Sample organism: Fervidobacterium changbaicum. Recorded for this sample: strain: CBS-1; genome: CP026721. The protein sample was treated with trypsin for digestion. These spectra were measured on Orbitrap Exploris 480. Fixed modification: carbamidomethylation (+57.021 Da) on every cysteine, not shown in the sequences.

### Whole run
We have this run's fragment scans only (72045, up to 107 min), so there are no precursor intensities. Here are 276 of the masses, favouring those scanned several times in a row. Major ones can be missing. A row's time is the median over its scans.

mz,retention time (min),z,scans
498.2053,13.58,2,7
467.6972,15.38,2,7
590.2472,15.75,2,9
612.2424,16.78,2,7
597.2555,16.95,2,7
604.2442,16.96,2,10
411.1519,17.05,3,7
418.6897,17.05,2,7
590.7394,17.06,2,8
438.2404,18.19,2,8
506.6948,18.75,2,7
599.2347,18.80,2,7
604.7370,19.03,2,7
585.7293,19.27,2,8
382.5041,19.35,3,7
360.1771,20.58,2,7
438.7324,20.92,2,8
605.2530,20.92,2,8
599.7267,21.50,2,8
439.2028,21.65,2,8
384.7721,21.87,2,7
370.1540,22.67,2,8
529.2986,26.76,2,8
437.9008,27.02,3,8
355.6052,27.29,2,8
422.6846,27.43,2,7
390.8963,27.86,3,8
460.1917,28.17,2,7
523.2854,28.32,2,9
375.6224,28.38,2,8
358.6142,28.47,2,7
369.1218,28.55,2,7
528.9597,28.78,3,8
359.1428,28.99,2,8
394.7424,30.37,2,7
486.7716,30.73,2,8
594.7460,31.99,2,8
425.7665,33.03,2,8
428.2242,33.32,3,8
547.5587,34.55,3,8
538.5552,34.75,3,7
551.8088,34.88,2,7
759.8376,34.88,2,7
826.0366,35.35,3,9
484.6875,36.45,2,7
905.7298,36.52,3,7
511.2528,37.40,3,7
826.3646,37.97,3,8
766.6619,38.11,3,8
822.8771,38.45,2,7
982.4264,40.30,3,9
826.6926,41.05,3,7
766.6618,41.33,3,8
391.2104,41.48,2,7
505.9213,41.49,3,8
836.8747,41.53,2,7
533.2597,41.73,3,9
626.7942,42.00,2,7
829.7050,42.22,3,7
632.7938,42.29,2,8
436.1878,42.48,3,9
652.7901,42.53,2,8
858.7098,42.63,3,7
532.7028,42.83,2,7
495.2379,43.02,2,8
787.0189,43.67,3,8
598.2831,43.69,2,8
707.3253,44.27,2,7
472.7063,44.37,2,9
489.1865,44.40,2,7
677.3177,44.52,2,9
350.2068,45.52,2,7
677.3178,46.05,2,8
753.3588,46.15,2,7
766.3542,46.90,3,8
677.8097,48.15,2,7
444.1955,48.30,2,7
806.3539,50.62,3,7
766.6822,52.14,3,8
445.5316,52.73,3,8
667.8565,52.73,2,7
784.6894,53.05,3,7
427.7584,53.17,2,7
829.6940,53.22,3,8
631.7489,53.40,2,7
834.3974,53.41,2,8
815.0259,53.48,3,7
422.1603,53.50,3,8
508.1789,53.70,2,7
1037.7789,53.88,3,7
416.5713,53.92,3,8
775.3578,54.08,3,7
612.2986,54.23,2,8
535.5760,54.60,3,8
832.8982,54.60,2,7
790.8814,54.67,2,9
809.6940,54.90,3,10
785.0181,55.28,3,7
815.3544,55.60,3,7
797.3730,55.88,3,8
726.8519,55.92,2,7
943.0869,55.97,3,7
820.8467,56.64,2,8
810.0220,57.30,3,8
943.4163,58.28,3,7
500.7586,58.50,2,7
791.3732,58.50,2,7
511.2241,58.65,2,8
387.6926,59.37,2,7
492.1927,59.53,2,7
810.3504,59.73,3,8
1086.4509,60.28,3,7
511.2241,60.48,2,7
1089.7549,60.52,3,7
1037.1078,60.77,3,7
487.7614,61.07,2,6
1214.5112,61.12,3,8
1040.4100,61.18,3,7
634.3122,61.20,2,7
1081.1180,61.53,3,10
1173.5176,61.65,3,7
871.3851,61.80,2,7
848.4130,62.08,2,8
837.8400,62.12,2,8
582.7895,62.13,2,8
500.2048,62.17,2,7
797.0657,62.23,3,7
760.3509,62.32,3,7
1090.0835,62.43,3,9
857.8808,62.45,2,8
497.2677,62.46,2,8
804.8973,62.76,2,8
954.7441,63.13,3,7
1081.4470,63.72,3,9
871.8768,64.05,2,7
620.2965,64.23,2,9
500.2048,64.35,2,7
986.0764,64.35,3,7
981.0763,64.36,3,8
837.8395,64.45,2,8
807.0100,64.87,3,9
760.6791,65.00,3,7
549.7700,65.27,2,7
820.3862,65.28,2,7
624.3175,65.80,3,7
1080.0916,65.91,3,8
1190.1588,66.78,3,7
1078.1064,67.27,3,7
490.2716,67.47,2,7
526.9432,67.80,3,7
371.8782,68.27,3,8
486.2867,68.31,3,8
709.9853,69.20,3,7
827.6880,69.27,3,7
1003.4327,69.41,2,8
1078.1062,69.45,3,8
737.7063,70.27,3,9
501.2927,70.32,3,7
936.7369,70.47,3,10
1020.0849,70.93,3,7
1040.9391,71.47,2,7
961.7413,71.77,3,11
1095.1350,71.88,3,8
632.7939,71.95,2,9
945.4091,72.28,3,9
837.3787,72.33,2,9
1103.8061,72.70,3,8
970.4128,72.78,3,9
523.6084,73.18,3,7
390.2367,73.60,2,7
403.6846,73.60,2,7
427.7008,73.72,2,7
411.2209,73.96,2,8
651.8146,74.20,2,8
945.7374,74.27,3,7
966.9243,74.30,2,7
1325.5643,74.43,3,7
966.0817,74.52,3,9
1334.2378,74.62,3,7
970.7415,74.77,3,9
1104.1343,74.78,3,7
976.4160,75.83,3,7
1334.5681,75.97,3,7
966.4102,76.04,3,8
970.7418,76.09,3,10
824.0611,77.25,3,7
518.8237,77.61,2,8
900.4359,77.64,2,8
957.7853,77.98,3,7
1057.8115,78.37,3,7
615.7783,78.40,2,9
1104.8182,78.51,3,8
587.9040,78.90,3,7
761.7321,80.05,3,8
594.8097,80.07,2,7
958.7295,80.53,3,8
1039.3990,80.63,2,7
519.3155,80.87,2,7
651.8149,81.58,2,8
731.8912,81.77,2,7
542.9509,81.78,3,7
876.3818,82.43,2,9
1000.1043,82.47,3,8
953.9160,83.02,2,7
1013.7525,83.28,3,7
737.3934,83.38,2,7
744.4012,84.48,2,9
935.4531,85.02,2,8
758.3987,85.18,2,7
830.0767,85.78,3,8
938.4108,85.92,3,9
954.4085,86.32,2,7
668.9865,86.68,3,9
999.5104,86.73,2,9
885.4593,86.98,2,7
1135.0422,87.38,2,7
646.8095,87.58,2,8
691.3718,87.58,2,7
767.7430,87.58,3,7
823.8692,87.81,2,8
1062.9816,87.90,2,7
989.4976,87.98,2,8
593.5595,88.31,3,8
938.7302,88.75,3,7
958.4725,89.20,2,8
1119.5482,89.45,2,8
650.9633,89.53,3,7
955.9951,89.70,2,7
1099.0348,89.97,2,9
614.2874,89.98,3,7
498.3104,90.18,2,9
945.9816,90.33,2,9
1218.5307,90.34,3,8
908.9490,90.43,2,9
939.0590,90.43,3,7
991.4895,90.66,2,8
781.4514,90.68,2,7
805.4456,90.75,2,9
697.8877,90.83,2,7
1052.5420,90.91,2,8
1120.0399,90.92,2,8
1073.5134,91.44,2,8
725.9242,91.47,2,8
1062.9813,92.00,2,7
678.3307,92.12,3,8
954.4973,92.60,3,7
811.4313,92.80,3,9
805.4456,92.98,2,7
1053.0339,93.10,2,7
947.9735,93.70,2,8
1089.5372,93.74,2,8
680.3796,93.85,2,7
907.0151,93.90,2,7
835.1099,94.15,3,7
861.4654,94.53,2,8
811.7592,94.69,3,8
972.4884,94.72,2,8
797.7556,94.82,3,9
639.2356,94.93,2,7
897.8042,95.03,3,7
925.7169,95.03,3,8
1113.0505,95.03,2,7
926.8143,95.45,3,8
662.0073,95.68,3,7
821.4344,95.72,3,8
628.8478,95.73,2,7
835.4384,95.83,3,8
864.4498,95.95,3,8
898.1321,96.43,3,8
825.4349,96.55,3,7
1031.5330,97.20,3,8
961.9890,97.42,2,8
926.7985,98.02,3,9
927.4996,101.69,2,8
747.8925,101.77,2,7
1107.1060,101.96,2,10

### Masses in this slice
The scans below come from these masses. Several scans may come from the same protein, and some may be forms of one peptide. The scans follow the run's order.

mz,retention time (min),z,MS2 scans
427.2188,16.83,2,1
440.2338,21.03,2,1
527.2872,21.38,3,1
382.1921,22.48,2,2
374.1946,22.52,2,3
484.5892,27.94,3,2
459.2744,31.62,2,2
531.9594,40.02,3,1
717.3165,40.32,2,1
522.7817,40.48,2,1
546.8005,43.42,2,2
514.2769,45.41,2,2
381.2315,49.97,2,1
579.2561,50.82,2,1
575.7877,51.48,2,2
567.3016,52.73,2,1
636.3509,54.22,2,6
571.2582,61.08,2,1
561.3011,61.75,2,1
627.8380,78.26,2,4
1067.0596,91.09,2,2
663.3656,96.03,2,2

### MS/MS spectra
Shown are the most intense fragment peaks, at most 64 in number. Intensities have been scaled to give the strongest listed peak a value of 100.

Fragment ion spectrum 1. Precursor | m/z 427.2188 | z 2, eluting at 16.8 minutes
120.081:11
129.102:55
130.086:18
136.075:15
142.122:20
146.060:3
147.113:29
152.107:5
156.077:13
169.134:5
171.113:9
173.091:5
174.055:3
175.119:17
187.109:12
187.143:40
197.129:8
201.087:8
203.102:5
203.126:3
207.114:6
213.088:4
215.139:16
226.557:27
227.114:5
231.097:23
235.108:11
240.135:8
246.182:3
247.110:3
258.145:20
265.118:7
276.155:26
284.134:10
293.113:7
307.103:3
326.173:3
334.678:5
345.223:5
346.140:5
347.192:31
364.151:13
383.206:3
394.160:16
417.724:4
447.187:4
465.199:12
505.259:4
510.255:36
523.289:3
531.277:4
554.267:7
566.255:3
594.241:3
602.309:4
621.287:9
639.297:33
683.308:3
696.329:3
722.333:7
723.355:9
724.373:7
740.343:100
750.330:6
Peptide matches:
1) ITEYAEK	secure, 98%
Source protein: Leucine--tRNA ligase (leuS, A0ABX5QTT4)
Assignments:
129.102: y1-H2O
130.086: y1-NH3
136.075: imm(Y)
147.113: y1
173.091: int(AE-CO)
187.143: a2
197.129: b2-H2O
201.087: int(AE)
203.102: int(TE-CO)
207.114: int(YA-CO)
213.088: int(TE-H2O)
215.139: b2
231.097: int(TE)
235.108: int(YA)
258.145: y2-H2O
265.118: int(EY-CO)
276.155: y2
293.113: int(EY)
326.173: b3-H2O
346.140: int(EYA-H2O)
347.192: y3
364.151: int(EYA)
394.160: int(TEY)
465.199: int(TEYA)
510.255: y4
621.287: y5-H2O
639.297: y5
722.333: y6-H2O
740.343: y6

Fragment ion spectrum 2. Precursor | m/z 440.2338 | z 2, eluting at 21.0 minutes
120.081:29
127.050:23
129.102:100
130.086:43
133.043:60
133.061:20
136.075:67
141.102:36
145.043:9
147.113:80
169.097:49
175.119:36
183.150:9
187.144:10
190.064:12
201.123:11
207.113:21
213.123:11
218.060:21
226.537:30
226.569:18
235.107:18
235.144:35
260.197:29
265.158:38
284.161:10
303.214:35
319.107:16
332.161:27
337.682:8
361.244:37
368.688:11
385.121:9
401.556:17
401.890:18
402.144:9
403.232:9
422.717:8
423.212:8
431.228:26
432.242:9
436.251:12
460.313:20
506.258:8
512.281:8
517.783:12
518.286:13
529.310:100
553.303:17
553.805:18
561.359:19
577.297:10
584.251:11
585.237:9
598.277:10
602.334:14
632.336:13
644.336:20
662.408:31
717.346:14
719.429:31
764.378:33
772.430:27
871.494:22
Peptide matches:
1) CGTTVTIK	secure, 99%
Source protein: Leucine--tRNA ligase (leuS, A0ABX5QTT4)
Assignments:
129.102: y1-H2O
130.086: y1-NH3
133.043: a1
147.113: y1
190.064: a2
218.060: b2
260.197: y2
319.107: b3
361.244: y3
402.144: b4-H2O
431.228: precursor-H2O(2+)
460.313: y4
561.359: y5
662.408: y6
719.429: y7
Likely also present: IPAYVKDPEKR (3+), giving y1 175.119, y2 303.214, y4 529.310, y5 644.336, y6 772.430, y7 871.494

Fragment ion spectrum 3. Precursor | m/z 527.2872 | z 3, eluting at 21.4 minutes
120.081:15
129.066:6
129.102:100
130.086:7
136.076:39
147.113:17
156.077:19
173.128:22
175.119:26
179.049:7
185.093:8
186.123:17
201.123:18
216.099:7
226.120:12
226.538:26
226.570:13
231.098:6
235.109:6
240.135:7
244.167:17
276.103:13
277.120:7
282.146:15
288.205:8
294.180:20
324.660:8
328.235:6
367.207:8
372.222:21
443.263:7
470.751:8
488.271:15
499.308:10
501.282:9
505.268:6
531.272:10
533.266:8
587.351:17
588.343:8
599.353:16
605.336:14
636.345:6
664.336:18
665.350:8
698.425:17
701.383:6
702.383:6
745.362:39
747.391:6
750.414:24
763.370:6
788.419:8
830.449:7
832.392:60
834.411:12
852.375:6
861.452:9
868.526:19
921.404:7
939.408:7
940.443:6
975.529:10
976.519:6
Peptide matches:
1) KVFETPQYSQKPK	secure, 99%
Source protein: Leucine--tRNA ligase (leuS, A0ABX5QTT4)
Assignments:
120.081: imm(F)
129.102: y1-H2O
130.086: y1-NH3
136.076: imm(Y)
147.113: y1
244.167: y2
294.180: y5(2+)
488.271: y8(2+)
587.351: y5
605.336: b5
702.383: b6
750.414: y6
830.449: b7
861.452: y7-NH3
975.529: y8

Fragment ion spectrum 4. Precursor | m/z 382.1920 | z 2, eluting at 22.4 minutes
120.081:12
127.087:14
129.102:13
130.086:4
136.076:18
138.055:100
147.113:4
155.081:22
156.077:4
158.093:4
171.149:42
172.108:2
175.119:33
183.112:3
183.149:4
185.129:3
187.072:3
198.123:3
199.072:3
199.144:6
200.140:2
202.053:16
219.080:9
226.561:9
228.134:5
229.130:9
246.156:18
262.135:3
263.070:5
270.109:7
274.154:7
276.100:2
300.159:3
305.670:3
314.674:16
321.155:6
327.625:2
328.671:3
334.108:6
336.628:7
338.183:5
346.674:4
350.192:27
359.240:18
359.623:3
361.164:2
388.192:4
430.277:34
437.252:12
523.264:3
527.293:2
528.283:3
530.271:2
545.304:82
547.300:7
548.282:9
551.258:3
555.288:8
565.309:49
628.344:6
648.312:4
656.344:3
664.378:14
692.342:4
Peptide matches:
1) AM(ox)DAIAR	secure, 99%
Source protein: ATP synthase subunit c (atpE, A0ABX5QTZ1)
Assignments:
155.081: b2-CH4SO
158.093: y1-NH3
175.119: y1
219.080: b2
229.130: y2-NH3
246.156: y2
270.109: b3-CH4SO
314.674: y6-CH4SO(2+)
334.108: b3
346.674: y6(2+)
350.192: precursor-CH4SO(2+)
359.240: y3
430.277: y4
527.293: y5-H2O
528.283: y5-NH3
545.304: y5
628.344: y6-CH4SO
692.342: y6

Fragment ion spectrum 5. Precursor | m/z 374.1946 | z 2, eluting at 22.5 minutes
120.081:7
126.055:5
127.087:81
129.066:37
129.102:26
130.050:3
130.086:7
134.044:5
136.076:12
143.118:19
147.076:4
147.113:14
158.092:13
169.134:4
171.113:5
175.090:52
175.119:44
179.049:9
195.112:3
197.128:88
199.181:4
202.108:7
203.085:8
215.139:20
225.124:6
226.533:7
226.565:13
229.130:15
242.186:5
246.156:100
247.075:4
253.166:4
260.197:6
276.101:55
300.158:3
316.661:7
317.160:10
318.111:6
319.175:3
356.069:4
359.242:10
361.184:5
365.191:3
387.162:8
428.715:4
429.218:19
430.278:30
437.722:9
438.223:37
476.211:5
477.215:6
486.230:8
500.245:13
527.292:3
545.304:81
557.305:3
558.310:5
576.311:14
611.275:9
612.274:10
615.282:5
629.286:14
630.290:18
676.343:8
Relative to scan 4, the neutral mass is about 15.99 Da lighter. Shared peaks include scan 4's y1, y2, y3, y4 and y5. Moved by the same mass: scan 4's b2 to 203.085, b3 to 318.111, y6 to 676.343.
Peptide matches:
1) AMDAIAR	secure, 99%
Source protein: ATP synthase subunit c (atpE, A0ABX5QTZ1)
Assignments:
158.092: y1-NH3
175.090: a2
175.119: y1
203.085: b2
229.130: y2-NH3
246.156: y2
300.158: int(DAI)
318.111: b3
359.242: y3
365.191: precursor-H2O(2+)
430.278: y4
527.292: y5-H2O
545.304: y5
676.343: y6

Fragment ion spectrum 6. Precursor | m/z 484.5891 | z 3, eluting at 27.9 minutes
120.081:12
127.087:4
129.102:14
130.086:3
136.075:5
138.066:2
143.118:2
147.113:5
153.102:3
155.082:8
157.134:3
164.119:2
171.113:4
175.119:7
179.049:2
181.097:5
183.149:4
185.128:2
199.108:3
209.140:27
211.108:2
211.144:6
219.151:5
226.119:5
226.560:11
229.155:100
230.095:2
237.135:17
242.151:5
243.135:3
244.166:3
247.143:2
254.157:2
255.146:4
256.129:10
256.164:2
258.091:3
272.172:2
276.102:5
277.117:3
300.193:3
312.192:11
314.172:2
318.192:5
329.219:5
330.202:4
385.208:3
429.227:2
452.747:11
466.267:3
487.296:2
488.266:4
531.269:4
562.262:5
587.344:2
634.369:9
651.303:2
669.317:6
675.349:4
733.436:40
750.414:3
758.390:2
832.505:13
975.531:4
Compared with scan 3, the neutral mass is about 128.09 Da lighter. Recurring here: scan 3's y1, y2, y6, y8 and y8(2+).
Peptide matches:
1) VFETPQYSQKPK	probable, 90%
Source protein: Leucine--tRNA ligase (leuS, A0ABX5QTT4)
Assignments:
120.081: imm(F)
129.102: y1-H2O
130.086: y1-NH3
136.075: imm(Y)
147.113: y1
219.151: a2
242.151: y4-NH3(2+)
244.166: y2
247.143: b2
488.266: y8(2+)
750.414: y6
975.531: y8

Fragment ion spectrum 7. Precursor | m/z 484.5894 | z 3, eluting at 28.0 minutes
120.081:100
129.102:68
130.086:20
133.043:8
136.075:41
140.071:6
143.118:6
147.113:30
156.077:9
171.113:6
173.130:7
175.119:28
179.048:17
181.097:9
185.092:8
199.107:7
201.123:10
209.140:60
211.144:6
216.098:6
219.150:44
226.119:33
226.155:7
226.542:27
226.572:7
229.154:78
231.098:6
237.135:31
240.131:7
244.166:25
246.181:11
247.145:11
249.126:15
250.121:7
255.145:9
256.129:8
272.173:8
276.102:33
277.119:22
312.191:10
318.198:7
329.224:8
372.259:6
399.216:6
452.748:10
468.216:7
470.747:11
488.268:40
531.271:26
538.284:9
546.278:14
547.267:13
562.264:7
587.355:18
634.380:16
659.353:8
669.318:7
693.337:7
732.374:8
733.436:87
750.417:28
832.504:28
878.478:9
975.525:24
Same precursor as scan 6 and at about the same time. Shared peaks include that scan's b2, y1, y2, y6, y8 and y8(2+).
Peptide matches:
1) VFETPQYSQKPK	secure, 99%
Source protein: Leucine--tRNA ligase (leuS, A0ABX5QTT4)
Assignments:
120.081: imm(F)
129.102: y1-H2O
130.086: y1-NH3
136.075: imm(Y)
147.113: y1
219.150: a2
226.155: y2-H2O
244.166: y2
247.145: b2
372.259: y3
488.268: y8(2+)
587.355: y5
732.374: int(PQYSQK)
750.417: y6
878.478: y7
975.525: y8

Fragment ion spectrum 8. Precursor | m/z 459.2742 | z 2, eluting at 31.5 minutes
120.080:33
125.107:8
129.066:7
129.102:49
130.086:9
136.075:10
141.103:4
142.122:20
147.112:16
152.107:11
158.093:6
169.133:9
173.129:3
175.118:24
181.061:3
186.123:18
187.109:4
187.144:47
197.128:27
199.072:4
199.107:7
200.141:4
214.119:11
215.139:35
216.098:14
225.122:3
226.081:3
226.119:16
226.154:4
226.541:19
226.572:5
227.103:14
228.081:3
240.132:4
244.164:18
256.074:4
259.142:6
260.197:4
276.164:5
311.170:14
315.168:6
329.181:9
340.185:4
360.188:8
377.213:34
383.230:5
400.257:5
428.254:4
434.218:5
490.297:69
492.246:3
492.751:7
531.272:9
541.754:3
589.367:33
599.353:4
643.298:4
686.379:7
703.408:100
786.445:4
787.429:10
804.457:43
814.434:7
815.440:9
Peptide matches:
1) LTNVITTR	secure, 99%
Source protein: ATP synthase subunit c (atpE, A0ABX5QTZ1)
Assignments:
158.093: y1-NH3
175.118: y1
186.123: int(NV-CO)
187.144: a2
197.128: b2-H2O
214.119: int(NV)
215.139: b2
216.098: int(TN)
259.142: y2-NH3
276.164: y2
311.170: b3-H2O
315.168: int(TNV)
329.181: b3
360.188: y3-NH3
377.213: y3
400.257: a4
428.254: b4
490.297: y4
589.367: y5
686.379: y6-NH3
703.408: y6
786.445: y7-H2O
787.429: y7-NH3
804.457: y7

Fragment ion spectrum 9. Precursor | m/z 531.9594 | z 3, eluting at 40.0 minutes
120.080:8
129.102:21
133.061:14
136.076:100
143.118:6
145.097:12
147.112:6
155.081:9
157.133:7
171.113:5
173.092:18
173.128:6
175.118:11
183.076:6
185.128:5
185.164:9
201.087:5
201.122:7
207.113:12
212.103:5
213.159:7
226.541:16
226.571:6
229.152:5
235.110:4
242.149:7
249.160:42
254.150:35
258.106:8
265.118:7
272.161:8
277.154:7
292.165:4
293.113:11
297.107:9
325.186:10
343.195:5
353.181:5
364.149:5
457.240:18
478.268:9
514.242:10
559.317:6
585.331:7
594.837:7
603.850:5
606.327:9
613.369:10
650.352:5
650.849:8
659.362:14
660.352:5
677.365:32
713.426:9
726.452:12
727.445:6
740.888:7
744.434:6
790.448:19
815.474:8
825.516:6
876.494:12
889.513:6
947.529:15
Peptide matches:
1) LYEAGLAYKKPGAVN	secure, 99%
Source protein: Leucine--tRNA ligase (leuS, A0ABX5QTT4)
Assignments:
133.061: y1
136.076: imm(Y)
242.149: int(AGL)
249.160: a2
258.106: int(EAG)
277.154: b2
325.186: int(PGAV)
364.149: int(YEA)
457.240: y5
559.317: y11(2+)
585.331: y6
594.837: y12(2+)
650.352: y13-H2O(2+)
650.849: y13-NH3(2+)
659.362: y13(2+)
713.426: y7
740.888: y14(2+)
876.494: y8
947.529: y9

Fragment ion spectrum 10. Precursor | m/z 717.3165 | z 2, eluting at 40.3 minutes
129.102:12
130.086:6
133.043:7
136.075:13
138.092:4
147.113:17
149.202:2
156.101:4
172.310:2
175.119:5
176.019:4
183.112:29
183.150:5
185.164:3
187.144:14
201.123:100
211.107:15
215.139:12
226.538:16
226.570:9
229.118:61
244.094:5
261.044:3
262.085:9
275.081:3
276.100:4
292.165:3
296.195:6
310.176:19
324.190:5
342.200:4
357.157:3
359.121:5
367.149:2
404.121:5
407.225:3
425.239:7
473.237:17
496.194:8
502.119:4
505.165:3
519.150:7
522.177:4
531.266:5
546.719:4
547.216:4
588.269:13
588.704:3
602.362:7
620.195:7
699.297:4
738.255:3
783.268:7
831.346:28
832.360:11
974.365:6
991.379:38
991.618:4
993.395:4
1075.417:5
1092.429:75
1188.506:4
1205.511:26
Peptide matches:
1) EVITCNEDYYK	secure, 99%
Source protein: Leucine--tRNA ligase (leuS, A0ABX5QTT4)
Assignments:
129.102: y1-H2O
130.086: y1-NH3
133.043: imm(C(cam))
136.075: imm(Y)
147.113: y1
187.144: int(IT-CO)
201.123: a2
211.107: b2-H2O
215.139: int(IT)
229.118: b2
244.094: int(NE)
262.085: int(TC)
275.081: int(CN)
292.165: y2-H2O
310.176: y2
324.190: b3-H2O
342.200: b3
359.121: int(NED)
404.121: int(CNE)
425.239: b4-H2O
473.237: y3
496.194: y7(2+)
519.150: int(CNED)
546.719: y8(2+)
547.216: y8(2+) isotope
588.269: y4
699.297: y5-H2O
831.346: y6
991.379: y7
1092.429: y8
1205.511: y9

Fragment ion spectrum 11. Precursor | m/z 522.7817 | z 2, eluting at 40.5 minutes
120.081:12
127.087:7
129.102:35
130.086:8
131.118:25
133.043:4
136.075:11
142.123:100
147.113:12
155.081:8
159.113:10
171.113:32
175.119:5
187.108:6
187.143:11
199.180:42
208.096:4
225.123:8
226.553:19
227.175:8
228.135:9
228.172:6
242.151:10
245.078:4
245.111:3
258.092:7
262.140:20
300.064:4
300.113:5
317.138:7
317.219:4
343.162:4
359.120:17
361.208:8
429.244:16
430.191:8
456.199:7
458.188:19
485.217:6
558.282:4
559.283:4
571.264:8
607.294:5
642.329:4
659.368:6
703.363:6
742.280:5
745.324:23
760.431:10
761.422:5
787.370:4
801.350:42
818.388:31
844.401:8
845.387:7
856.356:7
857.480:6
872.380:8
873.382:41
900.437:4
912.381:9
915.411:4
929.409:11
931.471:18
Peptide matches:
1) ILDENVVKD	favoured, 80%
Assignments:
199.180: a2
227.175: b2
245.111: y2-NH3
262.140: y2
343.162: int(ENV)
359.120: int(DEN)
361.208: y3
458.188: int(DENV)
703.363: y6
818.388: y7
931.471: y8

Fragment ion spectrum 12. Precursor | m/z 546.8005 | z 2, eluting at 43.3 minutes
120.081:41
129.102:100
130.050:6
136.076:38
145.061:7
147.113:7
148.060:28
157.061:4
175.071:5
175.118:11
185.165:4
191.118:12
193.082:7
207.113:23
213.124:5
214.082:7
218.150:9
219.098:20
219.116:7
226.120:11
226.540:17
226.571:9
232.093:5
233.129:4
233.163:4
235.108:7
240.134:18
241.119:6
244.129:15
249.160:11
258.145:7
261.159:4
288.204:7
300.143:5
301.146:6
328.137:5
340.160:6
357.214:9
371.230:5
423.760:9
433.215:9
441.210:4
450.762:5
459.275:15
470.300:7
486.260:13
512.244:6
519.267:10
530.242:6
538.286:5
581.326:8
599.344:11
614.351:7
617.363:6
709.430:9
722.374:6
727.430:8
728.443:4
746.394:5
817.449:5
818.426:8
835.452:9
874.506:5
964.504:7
Peptide matches:
1) KEVEEFLAK	secure, 99%
Source protein: Leucine--tRNA ligase (leuS, A0ABX5QTT4)
Assignments:
120.081: imm(F)
129.102: y1-H2O
147.113: y1
218.150: y2
240.134: b2-H2O
241.119: b2-NH3
258.145: b2
357.214: b3
486.260: b4
538.286: precursor-NH3(2+)
817.449: y7-H2O
818.426: y7-NH3
835.452: y7
964.504: y8

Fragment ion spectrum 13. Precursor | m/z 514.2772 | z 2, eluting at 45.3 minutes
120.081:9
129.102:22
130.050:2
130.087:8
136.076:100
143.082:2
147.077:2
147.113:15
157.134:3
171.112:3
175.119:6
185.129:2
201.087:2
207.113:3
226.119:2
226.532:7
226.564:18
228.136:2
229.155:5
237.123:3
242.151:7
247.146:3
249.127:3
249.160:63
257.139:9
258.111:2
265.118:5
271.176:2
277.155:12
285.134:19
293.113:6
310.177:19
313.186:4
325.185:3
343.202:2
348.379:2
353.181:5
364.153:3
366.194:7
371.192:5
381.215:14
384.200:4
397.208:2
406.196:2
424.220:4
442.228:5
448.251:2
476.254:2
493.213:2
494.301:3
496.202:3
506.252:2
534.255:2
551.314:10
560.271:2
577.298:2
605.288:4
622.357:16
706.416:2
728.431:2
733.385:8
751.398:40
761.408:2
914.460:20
Compared with scan 9, the neutral mass is about 566.32 Da lighter. Recurring here: that scan's b2. Shifted by that mass: scan 9's y7 to 147.113 (y1 here), y8 to 310.177 (y2 here), y9 to 381.215 (y3 here).
Peptide matches:
1) LYEAGLAYK	secure, 99%
Source protein: Leucine--tRNA ligase (leuS, A0ABX5QTT4)
Assignments:
129.102: y1-H2O
130.087: y1-NH3
136.076: imm(Y)
147.113: y1
157.134: int(LA-CO)
171.112: int(GL)
185.129: int(LA)
201.087: int(EA)
242.151: int(AGL)
249.160: a2
265.118: int(YE-CO)
277.155: b2
293.113: int(YE)
310.177: y2
313.186: int(AGLA)
364.153: int(YEA)
371.192: int(EAGL)
381.215: y3
406.196: b3
494.301: y4
534.255: b5
551.314: y5
622.357: y6
733.385: y7-H2O
751.398: y7
914.460: y8

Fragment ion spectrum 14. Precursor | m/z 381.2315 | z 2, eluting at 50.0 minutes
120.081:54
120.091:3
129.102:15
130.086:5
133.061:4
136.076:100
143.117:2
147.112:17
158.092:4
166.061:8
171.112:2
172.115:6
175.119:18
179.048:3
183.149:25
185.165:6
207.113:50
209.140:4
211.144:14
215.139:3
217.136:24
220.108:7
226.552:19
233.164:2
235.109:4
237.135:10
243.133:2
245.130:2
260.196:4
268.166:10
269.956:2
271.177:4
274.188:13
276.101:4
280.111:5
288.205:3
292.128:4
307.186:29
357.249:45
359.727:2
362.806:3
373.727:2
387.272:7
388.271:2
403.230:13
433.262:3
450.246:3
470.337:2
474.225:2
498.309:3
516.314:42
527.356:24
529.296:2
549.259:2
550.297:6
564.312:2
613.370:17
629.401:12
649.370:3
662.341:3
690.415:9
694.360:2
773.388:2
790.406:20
Peptide matches:
1) AYGLPIK	secure, 99%
Source protein: Leucine--tRNA ligase (leuS, A0ABX5QTT4)
Assignments:
129.102: y1-H2O
130.086: y1-NH3
136.076: imm(Y)
147.112: y1
207.113: a2
235.109: b2
260.196: y2
268.166: int(GLP)
292.128: b3
357.249: y3
470.337: y4
527.356: y5
690.415: y6

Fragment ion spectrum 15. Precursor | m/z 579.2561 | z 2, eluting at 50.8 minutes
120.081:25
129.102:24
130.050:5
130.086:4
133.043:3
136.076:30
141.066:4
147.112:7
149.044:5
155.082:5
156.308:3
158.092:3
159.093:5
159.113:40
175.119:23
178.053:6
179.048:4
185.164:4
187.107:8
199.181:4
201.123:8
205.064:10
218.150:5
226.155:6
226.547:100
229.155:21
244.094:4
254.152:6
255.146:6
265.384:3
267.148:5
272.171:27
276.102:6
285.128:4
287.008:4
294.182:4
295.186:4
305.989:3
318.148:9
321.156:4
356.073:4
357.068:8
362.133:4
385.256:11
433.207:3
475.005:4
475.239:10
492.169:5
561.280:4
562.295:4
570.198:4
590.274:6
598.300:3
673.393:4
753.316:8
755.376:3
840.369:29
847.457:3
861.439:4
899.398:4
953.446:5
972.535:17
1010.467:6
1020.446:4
Peptide matches:
1) M(ox)GISYDWNR	secure, 99%
Source protein: Leucine--tRNA ligase (leuS, A0ABX5QTT4)
Assignments:
136.076: imm(Y)
141.066: b2-CH4SO
158.092: y1-NH3
159.093: imm(W)
175.119: y1
205.064: b2
254.152: b3-CH4SO
318.148: b3
475.239: y3
590.274: y4
840.369: y6
953.446: y7
1010.467: y8

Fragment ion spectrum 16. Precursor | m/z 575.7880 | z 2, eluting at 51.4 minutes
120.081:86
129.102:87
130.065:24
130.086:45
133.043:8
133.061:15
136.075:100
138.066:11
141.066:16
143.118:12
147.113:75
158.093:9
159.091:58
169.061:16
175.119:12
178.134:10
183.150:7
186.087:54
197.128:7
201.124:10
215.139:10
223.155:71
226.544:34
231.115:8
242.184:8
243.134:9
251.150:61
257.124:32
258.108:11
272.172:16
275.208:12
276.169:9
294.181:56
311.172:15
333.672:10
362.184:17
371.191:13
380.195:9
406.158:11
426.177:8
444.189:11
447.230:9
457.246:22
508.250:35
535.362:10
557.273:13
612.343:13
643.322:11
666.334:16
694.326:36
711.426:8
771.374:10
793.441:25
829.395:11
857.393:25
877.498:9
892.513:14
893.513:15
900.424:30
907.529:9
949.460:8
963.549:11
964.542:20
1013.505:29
Peptide matches:
1) HLEQWYFK	secure, 99%
Source protein: Leucine--tRNA ligase (leuS, A0ABX5QTT4)
Assignments:
120.081: imm(F)
129.102: y1-H2O
130.086: y1-NH3
136.075: imm(Y)
147.113: y1
159.091: imm(W)
215.139: int(LE-CO)
223.155: a2
243.134: int(LE)
251.150: b2
258.108: int(EQ)
276.169: y2-H2O
294.181: y2
362.184: b3-H2O
371.191: int(LEQ)
380.195: b3
426.177: int(EQW-H2O)
444.189: int(EQW)
457.246: y3
508.250: b4
557.273: int(LEQW)
643.322: y4
666.334: a5
694.326: b5
771.374: y5
829.395: a6
857.393: b6
900.424: y6
1013.505: y7

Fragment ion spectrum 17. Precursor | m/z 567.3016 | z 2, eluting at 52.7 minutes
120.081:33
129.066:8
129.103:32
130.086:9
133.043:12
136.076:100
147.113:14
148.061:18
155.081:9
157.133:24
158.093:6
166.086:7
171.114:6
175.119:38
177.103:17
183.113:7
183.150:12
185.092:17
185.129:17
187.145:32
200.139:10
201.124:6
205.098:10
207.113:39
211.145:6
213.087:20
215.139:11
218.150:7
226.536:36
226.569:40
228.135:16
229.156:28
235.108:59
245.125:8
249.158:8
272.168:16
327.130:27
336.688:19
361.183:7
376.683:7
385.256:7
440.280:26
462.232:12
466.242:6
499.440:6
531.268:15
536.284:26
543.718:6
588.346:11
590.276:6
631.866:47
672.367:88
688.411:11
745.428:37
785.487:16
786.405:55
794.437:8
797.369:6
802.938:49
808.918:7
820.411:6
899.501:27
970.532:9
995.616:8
Peptide matches:
1) YAINPLTGER	secure, 99%
Source protein: Leucine--tRNA ligase (leuS, A0ABX5QTT4)
Assignments:
136.076: imm(Y)
158.093: y1-NH3
175.119: y1
207.113: a2
235.108: b2
336.688: y6(2+)
361.183: y3
462.232: b4
672.367: b6
786.405: y7
899.501: y8
970.532: y9

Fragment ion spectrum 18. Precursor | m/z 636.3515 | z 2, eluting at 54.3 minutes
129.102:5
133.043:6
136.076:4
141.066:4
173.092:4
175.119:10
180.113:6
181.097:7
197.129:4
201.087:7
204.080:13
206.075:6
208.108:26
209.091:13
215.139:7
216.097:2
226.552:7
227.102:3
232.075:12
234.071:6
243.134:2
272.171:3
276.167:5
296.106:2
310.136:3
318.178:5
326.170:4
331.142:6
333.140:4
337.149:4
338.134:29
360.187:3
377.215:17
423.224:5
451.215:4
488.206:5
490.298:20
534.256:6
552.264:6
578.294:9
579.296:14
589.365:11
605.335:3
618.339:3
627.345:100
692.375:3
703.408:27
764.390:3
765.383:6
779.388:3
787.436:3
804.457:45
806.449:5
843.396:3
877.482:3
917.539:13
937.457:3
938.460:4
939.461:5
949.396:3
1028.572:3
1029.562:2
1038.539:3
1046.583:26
Relative to scan 8, the neutral mass is about 354.15 Da heavier. Recurring here: that scan's y1, y2, y3, y4, y5, y6 and y7.
Peptide matches:
1) QPELTNVITTR	secure, 99%
Source protein: ATP synthase subunit c (atpE, A0ABX5QTZ1)
Assignments:
175.119: y1
197.129: int(LT-H2O)
208.108: b2-H2O
209.091: b2-NH3
215.139: int(LT)
216.097: int(TN)
227.102: int(PE)
243.134: int(EL)
276.167: y2
337.149: b3-H2O
338.134: b3-NH3
360.187: y3-NH3
377.215: y3
451.215: b4-NH3
490.298: y4
552.264: b5-NH3
589.365: y5
627.345: precursor-H2O(2+)
703.408: y6
764.390: b7-H2O
765.383: b7-NH3
787.436: y7-NH3
804.457: y7
877.482: b8-H2O
917.539: y8
1028.572: y9-H2O
1029.562: y9-NH3
1046.583: y9

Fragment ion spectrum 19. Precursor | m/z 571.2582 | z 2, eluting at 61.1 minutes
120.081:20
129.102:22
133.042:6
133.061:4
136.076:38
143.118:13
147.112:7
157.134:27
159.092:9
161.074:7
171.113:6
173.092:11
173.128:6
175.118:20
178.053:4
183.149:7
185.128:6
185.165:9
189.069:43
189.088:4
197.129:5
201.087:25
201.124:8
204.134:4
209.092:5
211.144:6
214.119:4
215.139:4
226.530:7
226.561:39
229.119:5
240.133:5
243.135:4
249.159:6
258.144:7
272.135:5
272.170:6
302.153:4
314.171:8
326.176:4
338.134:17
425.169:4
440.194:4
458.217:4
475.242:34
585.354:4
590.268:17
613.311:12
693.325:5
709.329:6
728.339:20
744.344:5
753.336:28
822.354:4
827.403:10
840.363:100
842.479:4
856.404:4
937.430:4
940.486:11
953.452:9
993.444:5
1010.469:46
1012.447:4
Compared with scan 15, this peptide measures about 16.00 Da lighter. Shared peaks include that scan's y1, y3, y4, y6, y7 and y8. Moved by the same mass: scan 15's b2 to 189.069, b3 to 302.153.
Peptide matches:
1) MGISYDWNR	secure, 99%
Source protein: Leucine--tRNA ligase (leuS, A0ABX5QTT4)
Assignments:
136.076: imm(Y)
143.118: int(GI-CO)
159.092: imm(W)
161.074: a2
171.113: int(GI)
173.128: int(IS-CO)
175.118: y1
189.069: b2
201.124: int(IS)
240.133: int(GIS-H2O)
258.144: int(GIS)
272.135: y2-NH3
302.153: b3
458.217: y3-NH3
475.242: y3
590.268: y4
753.336: y5
822.354: y6-H2O
840.363: y6
953.452: y7
993.444: y8-NH3
1010.469: y8

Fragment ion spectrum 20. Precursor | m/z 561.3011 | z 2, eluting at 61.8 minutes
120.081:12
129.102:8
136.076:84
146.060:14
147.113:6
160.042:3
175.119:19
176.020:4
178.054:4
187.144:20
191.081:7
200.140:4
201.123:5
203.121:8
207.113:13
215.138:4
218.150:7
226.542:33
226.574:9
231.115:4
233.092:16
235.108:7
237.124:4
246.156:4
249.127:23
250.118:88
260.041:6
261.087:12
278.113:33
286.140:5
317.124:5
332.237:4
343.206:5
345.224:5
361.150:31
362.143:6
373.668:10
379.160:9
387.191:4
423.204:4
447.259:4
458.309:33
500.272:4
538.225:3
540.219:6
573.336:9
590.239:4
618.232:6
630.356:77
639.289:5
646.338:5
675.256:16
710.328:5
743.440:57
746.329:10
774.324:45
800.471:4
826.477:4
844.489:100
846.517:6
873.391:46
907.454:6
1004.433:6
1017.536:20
Peptide matches:
1) NYTIGDIVAR	secure, 99%
Source protein: Leucine--tRNA ligase (leuS, A0ABX5QTT4)
Assignments:
136.076: imm(Y)
175.119: y1
187.144: int(TI-CO)
215.138: int(TI)
246.156: y2
250.118: a2
261.087: b2-NH3
278.113: b2
286.140: int(IGD)
345.224: y3
361.150: b3-H2O
379.160: b3
458.309: y4
573.336: y5
630.356: y6
743.440: y7
826.477: y8-H2O
844.489: y8

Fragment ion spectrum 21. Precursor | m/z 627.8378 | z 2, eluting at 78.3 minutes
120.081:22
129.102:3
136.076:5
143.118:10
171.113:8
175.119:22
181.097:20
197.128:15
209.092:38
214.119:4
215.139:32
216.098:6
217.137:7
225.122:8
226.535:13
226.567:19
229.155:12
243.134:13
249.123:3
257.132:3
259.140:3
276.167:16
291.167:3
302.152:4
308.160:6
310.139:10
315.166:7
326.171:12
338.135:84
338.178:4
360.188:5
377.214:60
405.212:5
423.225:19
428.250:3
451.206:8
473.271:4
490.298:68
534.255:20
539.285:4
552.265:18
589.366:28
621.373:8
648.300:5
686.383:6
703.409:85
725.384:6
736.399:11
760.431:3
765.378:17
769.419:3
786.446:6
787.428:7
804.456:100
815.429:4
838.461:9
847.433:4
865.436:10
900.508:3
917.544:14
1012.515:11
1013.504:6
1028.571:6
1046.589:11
Compared with scan 18, this peptide measures about 17.03 Da lighter. Recurring here: that scan's y2, y3, y4, y5, y6, y7, y8 and y9.
Peptide matches:
1) (pyro)-QPELTNVITTR	secure, 99%
Source protein: ATP synthase subunit c (atpE, A0ABX5QTZ1)
Assignments:
175.119: y1
181.097: a2
197.128: int(LT-H2O)
209.092: b2
214.119: int(NV)
215.139: int(LT)
216.098: int(TN)
225.122: int(EL-H2O)
243.134: int(EL)
259.140: y2-NH3
276.167: y2
310.139: a3
315.166: int(TNV)
338.135: b3
360.188: y3-NH3
377.214: y3
428.250: int(LTNV)
473.271: y4-NH3
490.298: y4
534.255: b5-H2O
552.265: b5
589.366: y5
648.300: b6-H2O
686.383: y6-NH3
703.409: y6
765.378: b7
786.446: y7-H2O
787.428: y7-NH3
804.456: y7
900.508: y8-NH3
917.544: y8
1028.571: y9-H2O
1046.589: y9
Likely also present: AVMILTGYLGSK (2+), giving b2 171.113, y3 291.167, b3 302.152, y7 725.384, y8 838.461

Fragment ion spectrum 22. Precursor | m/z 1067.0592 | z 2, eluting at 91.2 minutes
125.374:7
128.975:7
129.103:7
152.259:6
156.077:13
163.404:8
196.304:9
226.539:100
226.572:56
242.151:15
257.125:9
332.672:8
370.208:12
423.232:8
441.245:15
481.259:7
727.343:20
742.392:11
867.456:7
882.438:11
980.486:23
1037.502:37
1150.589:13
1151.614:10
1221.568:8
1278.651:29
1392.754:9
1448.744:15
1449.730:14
Peptide matches:
1) AIGAGLAMGIGAIGPGVGEGSIGAH	probable, 90%
Source protein: ATP synthase subunit c (atpE, A0ABX5QTZ1)
Assignments:
156.077: y1
242.151: b3
370.208: b5
727.343: y8
742.392: b9
980.486: y11
1037.502: y12
1150.589: y13
1278.651: y15
1448.744: y17

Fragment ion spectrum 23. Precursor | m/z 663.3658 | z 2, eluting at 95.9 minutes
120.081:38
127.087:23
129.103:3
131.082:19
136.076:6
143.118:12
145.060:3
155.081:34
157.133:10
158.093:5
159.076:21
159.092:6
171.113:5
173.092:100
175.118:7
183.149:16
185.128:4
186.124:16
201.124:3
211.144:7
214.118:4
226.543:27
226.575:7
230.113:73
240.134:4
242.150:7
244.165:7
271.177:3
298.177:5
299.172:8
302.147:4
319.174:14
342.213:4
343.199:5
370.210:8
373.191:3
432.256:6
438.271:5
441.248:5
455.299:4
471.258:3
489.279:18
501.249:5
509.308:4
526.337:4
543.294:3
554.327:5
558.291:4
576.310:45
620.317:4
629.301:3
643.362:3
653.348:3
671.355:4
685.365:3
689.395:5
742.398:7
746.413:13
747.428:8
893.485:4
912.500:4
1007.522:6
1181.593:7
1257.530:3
Relative to scan 22, this peptide measures about 807.39 Da lighter. Shared peaks include scan 22's b3, b5 and b9. Shifted by that mass: scan 22's y12 to 230.113 (y3 here), y13 to 343.199 (y4 here), y15 to 471.258 (y6 here).
Peptide matches:
1) AIGAGLAMGIGAIGPG	favoured, 65%
2) AIGAGLAMGLGAIGPG	outside chance, 35%
Source protein: ATP synthase subunit c (atpE, A0ABX5QTZ1)
Assignments (best match):
155.081: y2-H2O
157.133: a2
173.092: y2
185.128: b2
230.113: y3
242.150: b3
299.172: int(IGAG)
342.213: a5
343.199: y4
370.210: b5
373.191: int(GLAM)
471.258: y6
526.337: a7
554.327: b7
685.365: b8
742.398: b9
912.500: b11

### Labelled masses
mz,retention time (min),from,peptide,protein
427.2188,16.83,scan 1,ITEYAEK,leuS
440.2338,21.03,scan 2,CGTTVTIK,leuS
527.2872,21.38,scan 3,KVFETPQYSQKPK,leuS
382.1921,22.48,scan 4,AM(ox)DAIAR,atpE
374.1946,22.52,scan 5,AMDAIAR,atpE
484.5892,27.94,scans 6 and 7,VFETPQYSQKPK,leuS
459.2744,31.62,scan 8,LTNVITTR,atpE
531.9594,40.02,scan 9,LYEAGLAYKKPGAVN,leuS
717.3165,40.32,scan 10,EVITCNEDYYK,leuS
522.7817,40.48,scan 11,ILDENVVKD (uncertain),-
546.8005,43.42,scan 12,KEVEEFLAK,leuS
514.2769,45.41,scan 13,LYEAGLAYK,leuS
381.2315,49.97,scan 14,AYGLPIK,leuS
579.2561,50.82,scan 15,M(ox)GISYDWNR,leuS
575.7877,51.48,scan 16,HLEQWYFK,leuS
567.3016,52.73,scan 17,YAINPLTGER,leuS
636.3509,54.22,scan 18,QPELTNVITTR,atpE
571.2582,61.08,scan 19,MGISYDWNR,leuS
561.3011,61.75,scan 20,NYTIGDIVAR,leuS
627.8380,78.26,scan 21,(pyro)-QPELTNVITTR,atpE
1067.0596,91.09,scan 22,AIGAGLAMGIGAIGPGVGEGSIGAH,atpE
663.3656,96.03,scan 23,AIGAGLAMGIGAIGPG (I or L uncertain),atpE

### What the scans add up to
- Scans 1, 2, 3, 6, 7, 9, 10, 12, 13, 14, 15, 16, 17, 19 and 20: 13 peptides of Leucine--tRNA ligase (leuS, A0ABX5QTT4). These scans cover residues 21-33, 54-63, 114-133, 142-156, 178-200, 277-285, 309-318 and 352-358 of its 818 residues.
- Scans 4, 5, 8, 18, 21, 22 and 23: 5 peptides of ATP synthase subunit c (atpE, A0ABX5QTZ1). These scans cover residues 17-59 of its 85 residues.